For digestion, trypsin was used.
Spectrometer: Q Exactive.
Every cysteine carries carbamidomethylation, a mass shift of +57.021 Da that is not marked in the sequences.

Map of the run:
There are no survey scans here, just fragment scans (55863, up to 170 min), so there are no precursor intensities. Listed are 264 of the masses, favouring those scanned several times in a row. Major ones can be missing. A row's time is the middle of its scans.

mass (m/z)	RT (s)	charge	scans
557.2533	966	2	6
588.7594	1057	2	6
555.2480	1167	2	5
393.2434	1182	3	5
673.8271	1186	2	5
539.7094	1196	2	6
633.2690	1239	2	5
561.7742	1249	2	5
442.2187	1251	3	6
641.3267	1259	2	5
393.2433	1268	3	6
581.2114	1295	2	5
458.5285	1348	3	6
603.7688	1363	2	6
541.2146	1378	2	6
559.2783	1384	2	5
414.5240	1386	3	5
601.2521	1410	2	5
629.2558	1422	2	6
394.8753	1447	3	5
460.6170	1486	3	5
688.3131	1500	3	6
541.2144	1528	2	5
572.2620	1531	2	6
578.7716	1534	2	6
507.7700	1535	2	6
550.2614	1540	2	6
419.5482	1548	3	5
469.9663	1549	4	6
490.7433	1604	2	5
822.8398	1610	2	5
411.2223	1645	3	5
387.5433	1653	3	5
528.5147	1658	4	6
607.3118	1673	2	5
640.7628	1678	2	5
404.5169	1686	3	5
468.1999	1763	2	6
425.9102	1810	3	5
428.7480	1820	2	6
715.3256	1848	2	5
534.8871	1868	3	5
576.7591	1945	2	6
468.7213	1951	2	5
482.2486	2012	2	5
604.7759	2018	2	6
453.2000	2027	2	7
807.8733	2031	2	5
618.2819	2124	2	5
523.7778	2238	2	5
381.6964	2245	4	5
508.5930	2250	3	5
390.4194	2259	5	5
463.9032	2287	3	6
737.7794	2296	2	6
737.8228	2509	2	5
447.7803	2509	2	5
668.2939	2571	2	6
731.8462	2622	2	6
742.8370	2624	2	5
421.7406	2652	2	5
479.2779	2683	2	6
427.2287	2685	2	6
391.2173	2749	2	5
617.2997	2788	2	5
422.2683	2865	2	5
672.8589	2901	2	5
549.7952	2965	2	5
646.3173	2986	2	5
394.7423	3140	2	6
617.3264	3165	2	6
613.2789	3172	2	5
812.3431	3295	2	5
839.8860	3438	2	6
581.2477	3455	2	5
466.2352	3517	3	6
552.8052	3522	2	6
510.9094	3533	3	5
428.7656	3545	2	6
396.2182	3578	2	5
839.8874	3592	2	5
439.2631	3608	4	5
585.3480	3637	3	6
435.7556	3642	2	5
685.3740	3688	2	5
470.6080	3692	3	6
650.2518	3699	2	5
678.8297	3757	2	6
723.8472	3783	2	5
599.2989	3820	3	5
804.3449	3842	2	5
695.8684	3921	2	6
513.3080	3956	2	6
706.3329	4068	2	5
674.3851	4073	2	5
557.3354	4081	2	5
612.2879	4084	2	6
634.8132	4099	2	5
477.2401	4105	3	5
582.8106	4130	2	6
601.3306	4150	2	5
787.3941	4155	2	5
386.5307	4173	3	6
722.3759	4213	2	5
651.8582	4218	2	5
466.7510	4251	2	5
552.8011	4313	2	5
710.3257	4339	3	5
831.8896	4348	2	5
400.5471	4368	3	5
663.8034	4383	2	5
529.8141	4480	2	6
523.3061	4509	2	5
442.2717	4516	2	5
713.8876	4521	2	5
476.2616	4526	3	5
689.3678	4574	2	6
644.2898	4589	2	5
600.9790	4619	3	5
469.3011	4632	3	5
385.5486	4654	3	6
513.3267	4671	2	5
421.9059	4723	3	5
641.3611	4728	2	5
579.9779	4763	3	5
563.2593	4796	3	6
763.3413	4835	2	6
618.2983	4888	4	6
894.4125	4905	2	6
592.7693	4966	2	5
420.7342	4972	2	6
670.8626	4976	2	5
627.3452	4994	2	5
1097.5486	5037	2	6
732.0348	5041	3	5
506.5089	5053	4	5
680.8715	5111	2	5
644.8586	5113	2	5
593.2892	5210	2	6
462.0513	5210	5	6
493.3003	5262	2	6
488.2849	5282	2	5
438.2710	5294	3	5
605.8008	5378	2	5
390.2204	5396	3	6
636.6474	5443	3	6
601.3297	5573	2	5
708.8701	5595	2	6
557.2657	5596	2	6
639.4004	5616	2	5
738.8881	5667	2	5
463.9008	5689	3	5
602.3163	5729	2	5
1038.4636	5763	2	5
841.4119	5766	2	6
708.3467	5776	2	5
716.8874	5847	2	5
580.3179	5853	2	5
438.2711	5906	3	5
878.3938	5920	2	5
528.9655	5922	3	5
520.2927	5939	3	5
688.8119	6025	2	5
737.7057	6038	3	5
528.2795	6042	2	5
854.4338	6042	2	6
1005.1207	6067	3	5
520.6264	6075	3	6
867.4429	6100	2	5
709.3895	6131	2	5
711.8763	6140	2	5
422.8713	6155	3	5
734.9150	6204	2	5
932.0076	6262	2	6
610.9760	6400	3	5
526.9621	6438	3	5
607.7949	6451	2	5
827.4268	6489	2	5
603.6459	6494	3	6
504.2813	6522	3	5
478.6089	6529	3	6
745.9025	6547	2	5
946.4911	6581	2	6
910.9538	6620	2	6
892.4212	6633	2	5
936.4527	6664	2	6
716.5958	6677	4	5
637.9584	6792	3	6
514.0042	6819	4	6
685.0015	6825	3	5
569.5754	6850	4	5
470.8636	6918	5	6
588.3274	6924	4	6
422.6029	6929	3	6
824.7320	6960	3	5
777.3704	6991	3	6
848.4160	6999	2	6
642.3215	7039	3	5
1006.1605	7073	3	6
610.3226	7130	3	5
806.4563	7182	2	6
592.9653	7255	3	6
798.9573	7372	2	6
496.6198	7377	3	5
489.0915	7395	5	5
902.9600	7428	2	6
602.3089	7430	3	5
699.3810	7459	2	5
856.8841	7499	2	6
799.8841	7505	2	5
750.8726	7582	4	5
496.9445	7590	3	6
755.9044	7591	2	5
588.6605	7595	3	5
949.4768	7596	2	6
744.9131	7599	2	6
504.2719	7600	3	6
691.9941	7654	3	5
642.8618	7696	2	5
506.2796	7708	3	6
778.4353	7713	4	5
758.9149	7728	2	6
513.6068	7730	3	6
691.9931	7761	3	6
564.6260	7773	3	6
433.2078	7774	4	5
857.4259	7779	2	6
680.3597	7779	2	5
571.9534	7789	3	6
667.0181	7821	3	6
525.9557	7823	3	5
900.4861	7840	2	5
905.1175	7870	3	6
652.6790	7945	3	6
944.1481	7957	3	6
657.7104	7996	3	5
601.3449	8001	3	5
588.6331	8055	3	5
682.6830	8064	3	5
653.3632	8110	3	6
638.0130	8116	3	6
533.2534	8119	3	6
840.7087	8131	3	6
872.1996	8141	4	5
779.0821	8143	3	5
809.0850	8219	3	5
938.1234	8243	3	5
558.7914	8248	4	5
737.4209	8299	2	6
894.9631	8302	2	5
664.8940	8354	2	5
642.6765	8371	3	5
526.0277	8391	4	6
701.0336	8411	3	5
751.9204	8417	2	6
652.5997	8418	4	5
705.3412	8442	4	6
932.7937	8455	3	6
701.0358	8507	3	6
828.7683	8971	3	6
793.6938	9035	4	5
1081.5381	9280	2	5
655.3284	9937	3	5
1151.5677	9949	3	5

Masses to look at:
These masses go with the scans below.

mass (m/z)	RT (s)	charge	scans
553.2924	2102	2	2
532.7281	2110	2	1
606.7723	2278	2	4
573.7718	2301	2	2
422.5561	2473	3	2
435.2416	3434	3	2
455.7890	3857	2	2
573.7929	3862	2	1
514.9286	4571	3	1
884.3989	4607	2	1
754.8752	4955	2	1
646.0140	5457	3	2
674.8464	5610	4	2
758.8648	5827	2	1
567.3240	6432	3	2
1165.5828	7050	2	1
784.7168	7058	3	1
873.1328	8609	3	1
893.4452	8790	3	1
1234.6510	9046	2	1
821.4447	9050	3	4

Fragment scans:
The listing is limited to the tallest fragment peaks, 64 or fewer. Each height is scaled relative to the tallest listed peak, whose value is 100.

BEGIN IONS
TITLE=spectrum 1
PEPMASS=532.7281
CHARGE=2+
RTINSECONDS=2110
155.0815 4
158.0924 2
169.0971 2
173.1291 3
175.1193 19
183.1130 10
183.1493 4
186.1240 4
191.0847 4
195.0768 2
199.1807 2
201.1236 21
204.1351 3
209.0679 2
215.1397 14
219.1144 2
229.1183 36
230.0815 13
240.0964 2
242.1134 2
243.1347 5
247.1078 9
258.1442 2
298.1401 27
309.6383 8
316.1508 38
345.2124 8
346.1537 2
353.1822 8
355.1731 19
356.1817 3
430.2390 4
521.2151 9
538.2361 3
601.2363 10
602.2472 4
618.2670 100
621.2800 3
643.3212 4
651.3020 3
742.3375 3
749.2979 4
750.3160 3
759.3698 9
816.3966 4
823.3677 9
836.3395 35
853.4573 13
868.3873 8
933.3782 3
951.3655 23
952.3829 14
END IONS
Fragment ions:
155.08,internal PG
158.09,y1-NH3
175.12,y1
201.12,a2
229.12,b2
298.14,b3-H2O
309.64,y5^2+
316.15,b3
521.22,y4
601.24,y5-NH3
618.27,y5
836.34,y7
951.37,y8
Ranking:
1) IDSMPGCER (0.99)

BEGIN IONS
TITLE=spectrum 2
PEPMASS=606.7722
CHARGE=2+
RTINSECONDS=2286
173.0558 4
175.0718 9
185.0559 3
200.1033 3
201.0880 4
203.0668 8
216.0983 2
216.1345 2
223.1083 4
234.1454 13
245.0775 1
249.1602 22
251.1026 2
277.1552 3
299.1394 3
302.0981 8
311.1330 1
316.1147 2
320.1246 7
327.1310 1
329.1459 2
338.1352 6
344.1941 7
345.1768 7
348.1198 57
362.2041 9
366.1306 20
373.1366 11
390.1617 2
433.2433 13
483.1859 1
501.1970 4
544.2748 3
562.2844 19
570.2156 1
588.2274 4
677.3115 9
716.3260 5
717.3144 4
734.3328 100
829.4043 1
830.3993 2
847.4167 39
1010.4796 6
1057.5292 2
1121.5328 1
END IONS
Fragment ions:
173.06,internal GD
175.07,a2
185.06,b2-H2O
200.10,internal AQ
201.09,internal EA
203.07,b2
216.10,internal QS
216.13,y2-H2O
223.11,internal SY-CO
234.15,y2
245.08,internal DE
249.16,internal YI-CO
251.10,internal SY
277.16,internal YI
302.10,internal GDE
311.13,internal EAQ-H2O
316.11,internal DEA
329.15,internal EAQ
338.14,a3
344.19,y3-H2O
345.18,y3-NH3
348.12,b3-H2O
362.20,y3
366.13,b3
373.14,internal GDEA
433.24,y4
544.27,y5-H2O
562.28,y5
677.31,y6
716.33,y7-H2O
734.33,y7
829.40,y8-H2O
847.42,y8
1010.48,y9
Ranking:
1) DSYIGDEAQSK (0.99)

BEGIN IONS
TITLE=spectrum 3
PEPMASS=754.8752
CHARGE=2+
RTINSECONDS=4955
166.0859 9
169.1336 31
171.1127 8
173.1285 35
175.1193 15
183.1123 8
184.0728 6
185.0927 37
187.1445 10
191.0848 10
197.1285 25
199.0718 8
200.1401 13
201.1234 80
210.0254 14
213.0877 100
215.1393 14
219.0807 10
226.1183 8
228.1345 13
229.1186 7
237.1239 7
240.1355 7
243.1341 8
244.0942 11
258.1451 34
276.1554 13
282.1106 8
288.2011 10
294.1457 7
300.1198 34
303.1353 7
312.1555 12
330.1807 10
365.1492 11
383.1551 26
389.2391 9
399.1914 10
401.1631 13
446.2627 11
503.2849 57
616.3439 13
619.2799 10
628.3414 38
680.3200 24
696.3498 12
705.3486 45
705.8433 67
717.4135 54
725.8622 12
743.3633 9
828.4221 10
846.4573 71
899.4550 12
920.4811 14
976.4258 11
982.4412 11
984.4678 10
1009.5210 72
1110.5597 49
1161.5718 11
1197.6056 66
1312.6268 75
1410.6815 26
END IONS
Fragment ions: none
Ranking: no peptide assigned

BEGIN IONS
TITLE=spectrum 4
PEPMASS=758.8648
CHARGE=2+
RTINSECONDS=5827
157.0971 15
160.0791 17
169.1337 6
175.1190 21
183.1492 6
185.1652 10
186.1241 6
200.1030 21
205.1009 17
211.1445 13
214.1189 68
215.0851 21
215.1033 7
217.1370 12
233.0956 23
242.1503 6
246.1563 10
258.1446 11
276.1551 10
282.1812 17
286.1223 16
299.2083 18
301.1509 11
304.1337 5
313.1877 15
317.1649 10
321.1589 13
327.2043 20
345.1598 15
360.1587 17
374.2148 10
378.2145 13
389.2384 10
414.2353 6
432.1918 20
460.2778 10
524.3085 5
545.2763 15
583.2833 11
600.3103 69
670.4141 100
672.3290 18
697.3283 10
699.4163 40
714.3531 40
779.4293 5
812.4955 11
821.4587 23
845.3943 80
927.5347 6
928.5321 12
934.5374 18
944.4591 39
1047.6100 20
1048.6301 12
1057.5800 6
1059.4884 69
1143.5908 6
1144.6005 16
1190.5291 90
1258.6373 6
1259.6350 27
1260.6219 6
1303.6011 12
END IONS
Fragment ions:
157.10,internal GV
175.12,y1
186.12,a3
200.10,internal QA
214.12,b3
215.10,internal DV
246.16,y2
299.21,a4
327.20,b4
345.16,internal VMN
360.16,internal IMD
374.21,y3
583.28,y5-NH3
600.31,y5
697.33,y6-NH3
714.35,y6
845.39,y7
944.46,y8
1059.49,y9
1190.53,y10
Ranking:
1) GGVIMDVMNPEQAR (0.99)

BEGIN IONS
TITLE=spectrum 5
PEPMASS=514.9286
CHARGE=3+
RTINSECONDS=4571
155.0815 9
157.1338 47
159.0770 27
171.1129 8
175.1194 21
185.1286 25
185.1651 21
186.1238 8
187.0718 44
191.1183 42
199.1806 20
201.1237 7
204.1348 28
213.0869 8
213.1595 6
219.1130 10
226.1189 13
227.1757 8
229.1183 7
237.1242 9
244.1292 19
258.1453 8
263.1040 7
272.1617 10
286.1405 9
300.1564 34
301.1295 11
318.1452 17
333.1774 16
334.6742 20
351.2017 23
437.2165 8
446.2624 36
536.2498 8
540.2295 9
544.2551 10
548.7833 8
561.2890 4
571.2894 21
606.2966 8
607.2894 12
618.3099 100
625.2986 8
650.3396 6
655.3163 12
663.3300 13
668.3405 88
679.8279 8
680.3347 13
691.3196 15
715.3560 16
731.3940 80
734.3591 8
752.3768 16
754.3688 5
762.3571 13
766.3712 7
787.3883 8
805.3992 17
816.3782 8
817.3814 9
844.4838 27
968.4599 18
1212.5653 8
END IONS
Fragment ions:
157.13,a2
185.13,b2
186.12,y2-H2O
204.13,y2
318.15,internal PGY
334.67,y6^2+
351.20,y3
544.26,internal DKYH
548.78,y9^2+
571.29,y5
606.30,y10^2+
668.34,y6
679.83,y11^2+
715.36,y12^2+
805.40,y7
968.46,y8
Ranking:
1) IAFDKYHPGYFGK (0.99)

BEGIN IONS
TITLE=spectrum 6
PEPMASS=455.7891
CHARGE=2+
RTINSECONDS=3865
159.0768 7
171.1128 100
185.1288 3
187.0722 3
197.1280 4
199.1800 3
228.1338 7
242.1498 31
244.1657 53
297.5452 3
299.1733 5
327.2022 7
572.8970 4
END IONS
Fragment ions: none
Ranking: no peptide assigned

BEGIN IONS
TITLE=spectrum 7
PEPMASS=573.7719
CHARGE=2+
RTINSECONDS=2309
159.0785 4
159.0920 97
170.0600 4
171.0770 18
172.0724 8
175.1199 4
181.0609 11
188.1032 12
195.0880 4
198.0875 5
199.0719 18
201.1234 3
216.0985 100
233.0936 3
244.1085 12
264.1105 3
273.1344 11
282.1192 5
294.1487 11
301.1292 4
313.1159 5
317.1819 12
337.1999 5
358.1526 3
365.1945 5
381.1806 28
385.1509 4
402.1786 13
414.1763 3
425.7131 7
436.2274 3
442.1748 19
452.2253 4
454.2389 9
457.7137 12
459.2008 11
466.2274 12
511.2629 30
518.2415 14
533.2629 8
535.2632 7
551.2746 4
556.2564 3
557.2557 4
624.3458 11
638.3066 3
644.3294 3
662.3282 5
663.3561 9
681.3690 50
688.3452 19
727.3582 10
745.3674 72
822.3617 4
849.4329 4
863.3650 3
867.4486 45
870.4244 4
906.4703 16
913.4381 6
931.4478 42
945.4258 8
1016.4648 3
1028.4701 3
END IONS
Fragment ions:
159.09,immonium W
188.10,a2
195.09,internal GH
198.09,b2-H2O
199.07,b2-NH3
216.10,b2
244.11,internal WG
264.11,internal GHS-H2O
273.13,internal NW-CO
282.12,internal GHS
294.15,y2
301.13,internal NW
317.18,y3-CH4SO
358.15,internal NWG
365.19,internal GIGH
381.18,y3
385.15,b3-NH3
402.18,b3
442.17,b4-NH3
454.24,y4-CH4SO
457.71,y8-NH3^2+
459.20,b4
466.23,y8^2+
511.26,y5-CH4SO
518.24,y4
557.26,y5-H2O
624.35,y6-CH4SO
681.37,y7-CH4SO
688.35,y6
727.36,y7-H2O
745.37,y7
867.45,y8-CH4SO
913.44,y8-H2O
931.45,y8
1028.47,y9-NH3
Ranking:
1) TNWGIGHSM(+15.99)K (0.99)

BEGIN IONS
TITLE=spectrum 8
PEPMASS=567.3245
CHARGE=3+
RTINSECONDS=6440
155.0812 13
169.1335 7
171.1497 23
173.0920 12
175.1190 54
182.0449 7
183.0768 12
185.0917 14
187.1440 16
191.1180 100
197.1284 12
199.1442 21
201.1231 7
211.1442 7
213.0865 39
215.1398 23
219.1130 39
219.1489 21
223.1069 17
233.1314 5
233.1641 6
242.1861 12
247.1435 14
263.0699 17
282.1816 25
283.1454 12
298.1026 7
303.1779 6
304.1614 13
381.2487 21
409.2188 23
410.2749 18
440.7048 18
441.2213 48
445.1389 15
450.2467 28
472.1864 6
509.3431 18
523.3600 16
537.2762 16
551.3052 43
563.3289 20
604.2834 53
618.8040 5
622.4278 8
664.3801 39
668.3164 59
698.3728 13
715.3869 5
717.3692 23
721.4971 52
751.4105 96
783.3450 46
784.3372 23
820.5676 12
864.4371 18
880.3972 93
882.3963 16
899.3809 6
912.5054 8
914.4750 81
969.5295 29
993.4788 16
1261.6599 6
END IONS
Fragment ions:
171.15,a2
175.12,y1
199.14,b2
282.18,internal PLA
381.25,internal PLAV
409.22,y3
410.27,internal KPLA
440.70,y7^2+
472.19,internal PDMQ
537.28,y4
668.32,y5
721.50,b7
751.41,y13^2+
783.35,y6
820.57,b8
880.40,y7
Ranking:
1) VVLKPLAVPDMQFSR (0.99)

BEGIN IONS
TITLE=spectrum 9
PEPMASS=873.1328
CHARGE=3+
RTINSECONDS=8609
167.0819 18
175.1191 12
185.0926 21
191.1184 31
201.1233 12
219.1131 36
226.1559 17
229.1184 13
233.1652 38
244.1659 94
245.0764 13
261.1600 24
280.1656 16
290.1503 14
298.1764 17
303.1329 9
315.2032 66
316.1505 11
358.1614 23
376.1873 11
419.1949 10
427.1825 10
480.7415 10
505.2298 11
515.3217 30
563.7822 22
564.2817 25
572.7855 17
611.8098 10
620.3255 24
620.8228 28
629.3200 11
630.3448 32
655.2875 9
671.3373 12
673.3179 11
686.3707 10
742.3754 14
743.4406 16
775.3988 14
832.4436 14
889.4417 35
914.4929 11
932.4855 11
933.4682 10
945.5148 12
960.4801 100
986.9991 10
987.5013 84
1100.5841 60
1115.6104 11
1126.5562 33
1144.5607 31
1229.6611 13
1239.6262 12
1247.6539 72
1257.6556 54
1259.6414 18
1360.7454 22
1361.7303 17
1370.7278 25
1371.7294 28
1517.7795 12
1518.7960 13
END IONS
Fragment ions:
167.08,internal PS-H2O
185.09,internal PS
191.12,a2
201.12,internal SI
219.11,b2
226.16,y2-H2O
229.12,internal ID
233.17,internal IF-CO
244.17,y2
245.08,internal DE
261.16,internal IF
290.15,b3
298.18,y3-NH3
315.20,y3
316.15,internal IDS
358.16,internal IDE
376.19,internal FID
419.19,b4
480.74,b9^2+
505.23,internal FIDE
515.32,y5
563.78,b11-H2O^2+
564.28,b11-H2O^2+ isotope
572.79,b11^2+
620.33,b12-H2O^2+
620.82,b12-NH3^2+
629.32,b12^2+
630.34,y6
775.40,b7
889.44,b8
932.49,a9
960.48,b9
987.50,y9
1100.58,y10
1126.56,b11-H2O
1144.56,b11
1229.66,a12
1239.63,b12-H2O
1247.65,y11
1257.66,b12
1360.75,y12
1370.73,b13
1371.73,b13 isotope
Ranking:
1) AFAEAE(+14.02)K(+14.02)NAPSIIFIDEIDSIAPK (0.75)
2) AFAE(+14.02)AE(+14.02)KNAPSIIFIDEIDSIAPK (0.05)
3) AFAE(+14.02)AEK(+14.02)NAPSIIFIDEIDSIAPK (0.05)
The doubt is over which residue is modified.

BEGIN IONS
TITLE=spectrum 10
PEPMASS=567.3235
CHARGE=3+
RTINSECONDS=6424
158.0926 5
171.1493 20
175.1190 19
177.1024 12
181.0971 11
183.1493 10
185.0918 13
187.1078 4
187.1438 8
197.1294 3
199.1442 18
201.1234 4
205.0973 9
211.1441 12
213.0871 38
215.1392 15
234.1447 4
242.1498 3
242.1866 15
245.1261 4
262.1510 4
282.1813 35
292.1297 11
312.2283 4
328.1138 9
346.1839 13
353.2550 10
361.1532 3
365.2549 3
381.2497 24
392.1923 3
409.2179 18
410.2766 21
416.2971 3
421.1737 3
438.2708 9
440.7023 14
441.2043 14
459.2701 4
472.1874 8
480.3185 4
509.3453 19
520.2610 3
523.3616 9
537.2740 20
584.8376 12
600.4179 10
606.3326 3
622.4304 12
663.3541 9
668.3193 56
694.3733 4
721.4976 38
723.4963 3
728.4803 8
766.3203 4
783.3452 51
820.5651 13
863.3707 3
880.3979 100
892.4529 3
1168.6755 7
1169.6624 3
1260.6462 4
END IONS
Same precursor as scan 8 and at about the same time. The peaks in common include that scan's b8, y1, y3, y4, y5, y6, y7 and y7^2+.
Fragment ions:
158.09,y1-NH3
171.15,a2
175.12,y1
183.15,internal PL-CO
185.09,internal PD-CO
197.13,internal VP
199.14,b2
211.14,internal PL
213.09,internal PD
242.19,internal LK
245.13,y2-NH3
262.15,y2
282.18,internal PLA
312.23,b3
381.25,internal PLAV
392.19,y3-NH3
409.22,y3
410.28,internal KPLA
440.70,y7^2+
441.20,y7^2+ isotope
472.19,internal PDMQ
537.27,y4
668.32,y5
721.50,b7
766.32,y6-NH3
783.35,y6
820.57,b8
863.37,y7-NH3
880.40,y7
1260.65,y11
Ranking:
1) VVLKPLAVPDMQFSR (0.99)

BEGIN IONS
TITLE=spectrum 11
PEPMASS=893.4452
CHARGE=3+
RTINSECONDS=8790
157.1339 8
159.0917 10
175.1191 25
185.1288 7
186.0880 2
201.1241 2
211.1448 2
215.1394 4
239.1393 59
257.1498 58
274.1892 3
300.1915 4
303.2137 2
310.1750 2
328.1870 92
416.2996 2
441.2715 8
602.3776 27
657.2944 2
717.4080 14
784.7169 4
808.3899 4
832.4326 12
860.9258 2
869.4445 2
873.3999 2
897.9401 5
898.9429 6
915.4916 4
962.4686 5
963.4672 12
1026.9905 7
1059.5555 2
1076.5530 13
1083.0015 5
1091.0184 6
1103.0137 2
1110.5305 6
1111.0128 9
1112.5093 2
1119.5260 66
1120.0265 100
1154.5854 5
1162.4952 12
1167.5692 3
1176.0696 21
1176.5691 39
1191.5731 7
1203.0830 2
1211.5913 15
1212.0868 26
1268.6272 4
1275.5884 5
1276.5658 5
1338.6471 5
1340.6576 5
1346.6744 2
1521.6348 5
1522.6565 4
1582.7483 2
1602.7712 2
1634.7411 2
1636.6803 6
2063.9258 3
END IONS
Fragment ions:
157.13,internal IA-CO
159.09,immonium W
175.12,y1
185.13,internal IA
186.09,internal GQ
239.14,b2-H2O
257.15,b2
300.19,a3
303.21,y2
310.18,b3-H2O
328.19,b3
416.30,y3
441.27,b4
602.38,y4
717.41,y5
832.43,y6
860.93,y13-NH3^2+
869.44,y13^2+
897.94,y14^2+
962.47,y15^2+
963.47,y7
1026.99,y16^2+
1076.55,y8
1091.02,y17^2+
1110.53,y18-H2O^2+
1111.01,y18-NH3^2+
1119.53,y18^2+
1120.03,y18^2+ isotope
1154.59,b11
1167.57,y19-NH3^2+
1176.07,y19^2+
1176.57,y19^2+ isotope
1191.57,y9
1203.08,y20-NH3^2+
1211.59,y20^2+
1212.09,y20^2+ isotope
1338.65,y10
1340.66,b12
1602.77,b14
Ranking:
1) (+42.01)-TIAIGQEEGRGWFDLMDDWLKR (0.90)

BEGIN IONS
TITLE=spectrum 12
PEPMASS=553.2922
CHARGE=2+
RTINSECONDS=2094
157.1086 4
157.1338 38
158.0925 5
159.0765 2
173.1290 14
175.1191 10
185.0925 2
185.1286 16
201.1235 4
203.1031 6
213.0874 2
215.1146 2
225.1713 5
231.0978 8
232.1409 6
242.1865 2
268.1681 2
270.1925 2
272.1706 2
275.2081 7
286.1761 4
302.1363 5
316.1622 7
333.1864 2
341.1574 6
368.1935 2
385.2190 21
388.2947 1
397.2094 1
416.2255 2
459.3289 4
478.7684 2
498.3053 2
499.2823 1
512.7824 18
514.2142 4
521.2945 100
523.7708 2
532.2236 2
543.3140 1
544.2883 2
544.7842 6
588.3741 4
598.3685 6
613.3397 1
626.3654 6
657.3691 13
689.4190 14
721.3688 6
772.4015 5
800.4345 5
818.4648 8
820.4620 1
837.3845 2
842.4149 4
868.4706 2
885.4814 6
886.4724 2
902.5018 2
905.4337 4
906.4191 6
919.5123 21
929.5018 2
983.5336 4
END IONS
Fragment ions:
157.11,y1-H2O
158.09,y1-NH3
175.12,y1
215.11,y2-NH3
232.14,y2
270.19,b2
316.16,y3-NH3
333.19,y3
368.19,b3-NH3
385.22,b3
416.23,y4-CH4SO
498.31,b4
521.29,parent-CH4SO^2+
544.29,parent-H2O^2+
544.78,parent-NH3^2+
598.37,a5
626.37,b5
657.37,y6-CH4SO
721.37,y6
772.40,y7-CH4SO
885.48,y8-CH4SO
Ranking:
1) RLDLQM(+15.99)TGR (0.99)

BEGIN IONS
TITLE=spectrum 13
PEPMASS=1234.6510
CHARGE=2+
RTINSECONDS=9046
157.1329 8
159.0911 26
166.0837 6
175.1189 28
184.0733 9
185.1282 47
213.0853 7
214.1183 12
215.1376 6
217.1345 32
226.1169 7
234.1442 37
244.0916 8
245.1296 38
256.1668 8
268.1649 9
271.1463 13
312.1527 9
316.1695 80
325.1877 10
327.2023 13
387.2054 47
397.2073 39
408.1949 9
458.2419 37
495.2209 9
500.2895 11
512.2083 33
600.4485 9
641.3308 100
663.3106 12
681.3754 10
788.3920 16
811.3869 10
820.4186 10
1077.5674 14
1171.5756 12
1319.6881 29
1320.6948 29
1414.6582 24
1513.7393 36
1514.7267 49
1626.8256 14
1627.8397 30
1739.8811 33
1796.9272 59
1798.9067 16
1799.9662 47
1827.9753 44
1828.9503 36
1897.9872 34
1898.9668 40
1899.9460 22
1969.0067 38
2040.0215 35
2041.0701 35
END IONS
Fragment ions:
157.13,a2
185.13,b2
217.13,internal ML-CO
234.14,y2
245.13,internal ML
256.17,internal LAA
316.17,b3
387.21,internal AMLA
397.21,y3
495.22,internal PFYS
500.29,b5
641.33,y5
788.39,y6
1319.69,b13
1320.69,b13 isotope
1414.66,y11
1513.74,y12
1626.83,y13
1739.88,y14
1796.93,y15
1799.97,a17
1827.98,b17
1897.99,y16
1969.01,y17
2040.02,y18
Ranking:
1) IAMLAATGLIVQDLFTFPFYSK with a sodium ion in place of a proton (+21.982 Da); the site is not settled (0.90)

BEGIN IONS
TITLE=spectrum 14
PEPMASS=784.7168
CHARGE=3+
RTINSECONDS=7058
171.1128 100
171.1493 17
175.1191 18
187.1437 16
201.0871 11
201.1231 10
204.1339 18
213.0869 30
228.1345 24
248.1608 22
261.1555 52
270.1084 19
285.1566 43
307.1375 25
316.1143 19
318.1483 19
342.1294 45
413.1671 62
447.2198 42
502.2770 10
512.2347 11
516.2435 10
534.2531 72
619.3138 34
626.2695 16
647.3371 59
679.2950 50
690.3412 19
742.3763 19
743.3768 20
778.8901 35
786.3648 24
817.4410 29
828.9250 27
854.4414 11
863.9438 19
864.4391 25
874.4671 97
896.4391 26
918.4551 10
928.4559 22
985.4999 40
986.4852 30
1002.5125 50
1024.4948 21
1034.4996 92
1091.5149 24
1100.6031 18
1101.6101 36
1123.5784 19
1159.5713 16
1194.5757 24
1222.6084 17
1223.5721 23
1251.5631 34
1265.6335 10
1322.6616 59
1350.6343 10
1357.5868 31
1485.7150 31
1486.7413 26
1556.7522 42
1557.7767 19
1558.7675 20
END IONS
Fragment ions: none
Ranking: no peptide assigned

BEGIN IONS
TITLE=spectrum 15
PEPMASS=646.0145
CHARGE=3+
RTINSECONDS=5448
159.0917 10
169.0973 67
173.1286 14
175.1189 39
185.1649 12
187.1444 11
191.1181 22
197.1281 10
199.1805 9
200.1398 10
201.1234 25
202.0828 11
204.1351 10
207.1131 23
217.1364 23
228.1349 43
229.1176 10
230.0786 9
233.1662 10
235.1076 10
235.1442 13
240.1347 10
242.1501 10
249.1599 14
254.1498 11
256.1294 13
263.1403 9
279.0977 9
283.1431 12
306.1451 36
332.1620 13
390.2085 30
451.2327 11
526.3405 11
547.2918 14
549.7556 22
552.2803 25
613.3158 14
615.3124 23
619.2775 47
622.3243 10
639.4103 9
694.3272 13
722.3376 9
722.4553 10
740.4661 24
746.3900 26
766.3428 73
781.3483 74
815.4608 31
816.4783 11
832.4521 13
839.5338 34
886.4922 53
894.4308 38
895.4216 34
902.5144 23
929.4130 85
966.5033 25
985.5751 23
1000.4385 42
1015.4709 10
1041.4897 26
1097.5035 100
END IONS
Fragment ions:
175.12,y1
332.16,internal PAY
390.21,y3
526.34,b5
619.28,y5
639.41,b6
722.46,b7-H2O
740.47,b7
746.39,y13-H2O^2+
766.34,y6
839.53,b8
929.41,y7
1000.44,y8
1097.50,y9
Ranking:
1) VKQAVITVPAYFNDSQR (0.99)

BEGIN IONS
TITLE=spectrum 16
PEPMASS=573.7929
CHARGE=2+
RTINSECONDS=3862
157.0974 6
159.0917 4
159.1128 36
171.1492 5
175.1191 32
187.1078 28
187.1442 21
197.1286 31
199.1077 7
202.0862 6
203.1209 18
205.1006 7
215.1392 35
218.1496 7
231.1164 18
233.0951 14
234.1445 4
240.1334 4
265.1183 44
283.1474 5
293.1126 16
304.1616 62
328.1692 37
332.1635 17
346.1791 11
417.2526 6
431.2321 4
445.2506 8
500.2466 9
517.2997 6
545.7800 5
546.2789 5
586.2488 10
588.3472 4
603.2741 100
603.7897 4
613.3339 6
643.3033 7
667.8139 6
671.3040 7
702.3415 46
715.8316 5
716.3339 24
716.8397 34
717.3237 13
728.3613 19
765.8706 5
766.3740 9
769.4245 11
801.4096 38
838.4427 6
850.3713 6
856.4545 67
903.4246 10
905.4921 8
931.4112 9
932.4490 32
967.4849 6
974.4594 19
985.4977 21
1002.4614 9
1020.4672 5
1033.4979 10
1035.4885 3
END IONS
Fragment ions:
175.12,y1
187.14,a2
197.13,b2-H2O
203.12,internal MV-CO
205.10,internal TM-CO
215.14,b2
231.12,internal MV
233.10,internal TM
304.16,y2
328.17,b3-H2O
332.16,internal TMV
346.18,b3
417.25,a4
431.23,internal TMVV
445.25,b4
586.25,y5-NH3
603.27,y5
702.34,y6
801.41,y7
932.45,y8
1033.50,y9
Ranking:
1) ITMVVPSDER (0.99)

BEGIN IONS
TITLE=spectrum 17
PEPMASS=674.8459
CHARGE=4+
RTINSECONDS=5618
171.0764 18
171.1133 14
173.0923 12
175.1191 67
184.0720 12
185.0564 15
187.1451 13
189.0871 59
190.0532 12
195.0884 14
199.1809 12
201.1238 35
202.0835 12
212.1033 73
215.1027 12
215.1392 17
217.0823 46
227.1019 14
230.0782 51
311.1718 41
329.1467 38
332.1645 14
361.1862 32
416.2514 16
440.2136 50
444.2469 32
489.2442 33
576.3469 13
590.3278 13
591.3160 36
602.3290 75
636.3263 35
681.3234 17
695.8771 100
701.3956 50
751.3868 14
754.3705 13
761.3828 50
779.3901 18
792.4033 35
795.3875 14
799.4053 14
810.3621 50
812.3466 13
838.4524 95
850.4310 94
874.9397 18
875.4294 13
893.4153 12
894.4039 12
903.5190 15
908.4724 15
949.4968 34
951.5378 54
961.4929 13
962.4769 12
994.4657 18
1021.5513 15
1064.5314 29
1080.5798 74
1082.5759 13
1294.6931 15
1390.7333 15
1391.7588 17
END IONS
Fragment ions:
171.08,internal ST-H2O
171.11,internal AV
173.09,b3^2+
175.12,y1
189.09,internal ST
202.08,internal DN-CO
212.10,internal PN
215.10,internal VD
217.08,internal SE
230.08,internal DN
311.17,internal PNV
329.15,internal VDN
361.19,y3
416.25,a4
440.21,internal PNVE
444.25,b4
489.24,y4
590.33,y10^2+
591.32,b5
602.33,y5
695.88,y12^2+
701.40,y6
751.39,y13-NH3^2+
761.38,b7-H2O
779.39,b7
838.45,y7
850.43,b8
949.50,b9
951.54,y8
1064.53,b10
1080.58,y9
1390.73,y12
Ranking:
1) KSEVFSTAVDNQPNVEIHVLQGER (0.99)

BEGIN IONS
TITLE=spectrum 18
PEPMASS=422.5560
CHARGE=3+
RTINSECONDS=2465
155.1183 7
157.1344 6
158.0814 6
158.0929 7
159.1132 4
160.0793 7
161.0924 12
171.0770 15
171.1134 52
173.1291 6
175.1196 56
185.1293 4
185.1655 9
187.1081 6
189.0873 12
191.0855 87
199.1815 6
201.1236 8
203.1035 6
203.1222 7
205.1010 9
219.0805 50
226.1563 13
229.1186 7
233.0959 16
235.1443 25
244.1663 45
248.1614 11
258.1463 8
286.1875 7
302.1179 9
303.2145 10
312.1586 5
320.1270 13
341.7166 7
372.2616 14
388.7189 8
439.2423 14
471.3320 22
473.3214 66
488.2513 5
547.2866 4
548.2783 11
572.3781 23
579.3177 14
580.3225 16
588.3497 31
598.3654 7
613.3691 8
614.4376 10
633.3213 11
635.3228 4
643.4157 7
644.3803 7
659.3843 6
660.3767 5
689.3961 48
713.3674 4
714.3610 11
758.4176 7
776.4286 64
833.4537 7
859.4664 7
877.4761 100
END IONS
Fragment ions:
158.09,y1-NH3
159.11,internal VS-CO
161.09,internal TS-CO
171.08,internal TS-H2O
171.11,b2
175.12,y1
187.11,internal VS
189.09,internal TS
191.09,internal SM-CO
205.10,internal MT-CO
219.08,internal SM
233.10,internal MT
258.15,b3
286.19,y2-NH3
302.12,internal SMT-H2O
303.21,y2
320.13,internal SMT
388.72,y7^2+
439.24,y8^2+
473.32,y4
548.28,y10^2+
588.35,y5
689.40,y6
758.42,y7-H2O
776.43,y7
859.47,y8-H2O
877.48,y8
Ranking:
1) AVSMTSTDGLKR (0.99)

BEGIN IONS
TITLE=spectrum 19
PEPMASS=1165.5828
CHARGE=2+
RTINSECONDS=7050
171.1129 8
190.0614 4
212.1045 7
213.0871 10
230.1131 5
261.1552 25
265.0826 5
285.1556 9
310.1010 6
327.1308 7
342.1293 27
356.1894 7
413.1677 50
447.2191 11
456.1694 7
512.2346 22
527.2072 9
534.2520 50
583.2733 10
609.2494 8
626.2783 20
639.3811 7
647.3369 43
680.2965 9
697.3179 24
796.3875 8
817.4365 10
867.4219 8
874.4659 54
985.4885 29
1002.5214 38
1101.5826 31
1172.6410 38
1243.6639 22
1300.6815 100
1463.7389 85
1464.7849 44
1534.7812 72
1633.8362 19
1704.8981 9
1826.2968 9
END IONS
Fragment ions:
171.11,b2
212.10,internal NP
213.09,internal PD
261.16,y3
285.16,b3
327.13,internal NPD
342.13,internal PDE
413.17,internal PDEA
447.22,y5
456.17,internal NPDE
512.23,internal PDEAV
534.25,y6
583.27,internal PDEAVA
609.25,b6-NH3
626.28,b6
647.34,y7
680.30,b7-NH3
697.32,b7
796.39,b8
817.44,y9
867.42,b9
874.47,y10
985.49,y11-NH3
1002.52,y11
1101.58,y12
1172.64,y13
1243.66,y14
1300.68,y15
1463.74,y16
1534.78,y17
1633.84,y18
1704.90,y19
Ranking:
1) GINPDEAVAYGAAVQGGILSGEGGK (0.99)

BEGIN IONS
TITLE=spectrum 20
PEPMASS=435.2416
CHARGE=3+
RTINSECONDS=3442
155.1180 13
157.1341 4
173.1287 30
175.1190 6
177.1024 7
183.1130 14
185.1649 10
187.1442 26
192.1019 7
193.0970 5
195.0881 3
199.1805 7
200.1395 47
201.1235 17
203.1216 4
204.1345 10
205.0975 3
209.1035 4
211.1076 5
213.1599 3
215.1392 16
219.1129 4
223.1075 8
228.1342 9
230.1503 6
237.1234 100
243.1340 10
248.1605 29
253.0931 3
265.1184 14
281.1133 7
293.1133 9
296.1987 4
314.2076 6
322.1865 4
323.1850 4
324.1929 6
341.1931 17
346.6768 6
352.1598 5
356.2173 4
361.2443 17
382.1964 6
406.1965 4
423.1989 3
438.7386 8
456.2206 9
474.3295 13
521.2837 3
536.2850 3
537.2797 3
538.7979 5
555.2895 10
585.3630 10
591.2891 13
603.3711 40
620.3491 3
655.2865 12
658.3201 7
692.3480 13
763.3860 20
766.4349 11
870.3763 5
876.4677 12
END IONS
Fragment ions:
200.14,a2
204.13,y2
211.11,b2-NH3
228.13,b2
296.20,internal ISI-H2O
314.21,internal ISI
322.19,internal LAH
323.19,y3-H2O
341.19,y3
346.68,y6^2+
352.16,internal HVD
382.20,y7^2+
423.20,internal AHVD
438.74,y8^2+
456.22,y4
537.28,y5-H2O
538.80,y10^2+
555.29,y5
692.35,y6
763.39,y7
876.47,y8
Ranking:
1) NISILAHVDHGK (0.99)

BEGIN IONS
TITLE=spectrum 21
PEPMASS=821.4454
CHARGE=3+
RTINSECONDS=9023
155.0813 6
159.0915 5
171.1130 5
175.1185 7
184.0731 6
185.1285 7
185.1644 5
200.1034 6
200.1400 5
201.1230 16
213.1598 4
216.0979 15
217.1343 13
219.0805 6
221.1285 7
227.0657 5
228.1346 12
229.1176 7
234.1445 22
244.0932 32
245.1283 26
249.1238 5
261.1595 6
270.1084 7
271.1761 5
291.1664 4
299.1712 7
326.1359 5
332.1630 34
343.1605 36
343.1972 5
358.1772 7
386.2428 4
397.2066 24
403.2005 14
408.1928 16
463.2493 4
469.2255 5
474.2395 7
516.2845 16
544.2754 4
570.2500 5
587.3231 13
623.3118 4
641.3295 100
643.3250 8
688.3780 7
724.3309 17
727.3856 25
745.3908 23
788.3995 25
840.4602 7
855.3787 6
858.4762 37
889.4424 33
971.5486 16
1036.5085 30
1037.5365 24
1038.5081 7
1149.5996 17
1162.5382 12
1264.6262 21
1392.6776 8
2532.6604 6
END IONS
Compared with scan 13, the neutral mass is about 5.97 Da lighter. Shared peaks include that scan's b2, y2, y3, y5 and y6.
Fragment ions:
171.11,internal GL
185.13,b2
185.16,internal IV-CO
200.14,internal VQ-CO
201.12,internal DL-CO
213.16,internal IV
216.10,internal QD-CO
217.13,internal FP-CO
219.08,internal AM(+15.99)
221.13,internal FT-CO
228.13,internal VQ
229.12,internal DL
234.14,y2
244.09,internal QD
245.13,internal FP
249.12,internal FT
261.16,internal LF
332.16,b3
343.16,internal VQD
343.20,internal ATGL
397.21,y3
403.20,internal AM(+15.99)LA
408.19,internal PFY
516.28,b5
544.28,y4
587.32,b6
623.31,y5-H2O
641.33,y5
688.38,b7
727.39,b8-H2O
745.39,b8
788.40,y6
840.46,b9-H2O
858.48,b9
889.44,y7
971.55,b10
1036.51,y8
1149.60,y9
1264.63,y10
1392.68,y11
Ranking:
1) IAM(+15.99)LAATGLIVQDLFTFPFYSK (0.90)

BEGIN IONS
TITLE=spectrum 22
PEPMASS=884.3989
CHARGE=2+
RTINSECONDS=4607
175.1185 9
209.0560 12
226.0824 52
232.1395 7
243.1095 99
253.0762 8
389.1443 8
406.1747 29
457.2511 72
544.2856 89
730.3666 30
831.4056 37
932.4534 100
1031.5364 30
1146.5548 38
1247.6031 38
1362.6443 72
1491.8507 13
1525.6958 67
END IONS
Fragment ions:
175.12,y1
226.08,b2-NH3
232.14,y2
243.11,b2
389.14,b3-NH3
406.17,b3
457.25,y4
544.29,y5
730.37,y6
831.41,y7
932.45,y8
1031.54,y9
1146.55,y10
1247.60,y11
1362.64,y12
1525.70,y13
Ranking:
1) NQYDTDVTTWSPQGR (0.99)

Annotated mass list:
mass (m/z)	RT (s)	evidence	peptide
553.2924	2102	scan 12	RLDLQM(+15.99)TGR
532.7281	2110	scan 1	IDSMPGCER
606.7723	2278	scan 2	DSYIGDEAQSK
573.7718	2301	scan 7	TNWGIGHSM(+15.99)K
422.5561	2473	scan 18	AVSMTSTDGLKR
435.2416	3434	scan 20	NISILAHVDHGK
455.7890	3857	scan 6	unknown
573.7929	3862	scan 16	ITMVVPSDER
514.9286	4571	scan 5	IAFDKYHPGYFGK
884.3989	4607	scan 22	NQYDTDVTTWSPQGR
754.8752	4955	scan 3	unknown
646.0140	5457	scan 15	VKQAVITVPAYFNDSQR
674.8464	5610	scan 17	KSEVFSTAVDNQPNVEIHVLQGER
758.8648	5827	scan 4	GGVIMDVMNPEQAR
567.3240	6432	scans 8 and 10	VVLKPLAVPDMQFSR
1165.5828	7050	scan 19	GINPDEAVAYGAAVQGGILSGEGGK
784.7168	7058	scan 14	unknown
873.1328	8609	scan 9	AFAEAE(+14.02)K(+14.02)NAPSIIFIDEIDSIAPK (site uncertain)
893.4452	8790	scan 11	(+42.01)-TIAIGQEEGRGWFDLMDDWLKR
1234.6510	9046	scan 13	IAMLAATGLIVQDLFTFPFYSK + a sodium ion in place of a proton (+21.982 Da) (site open)
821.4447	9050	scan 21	IAM(+15.99)LAATGLIVQDLFTFPFYSK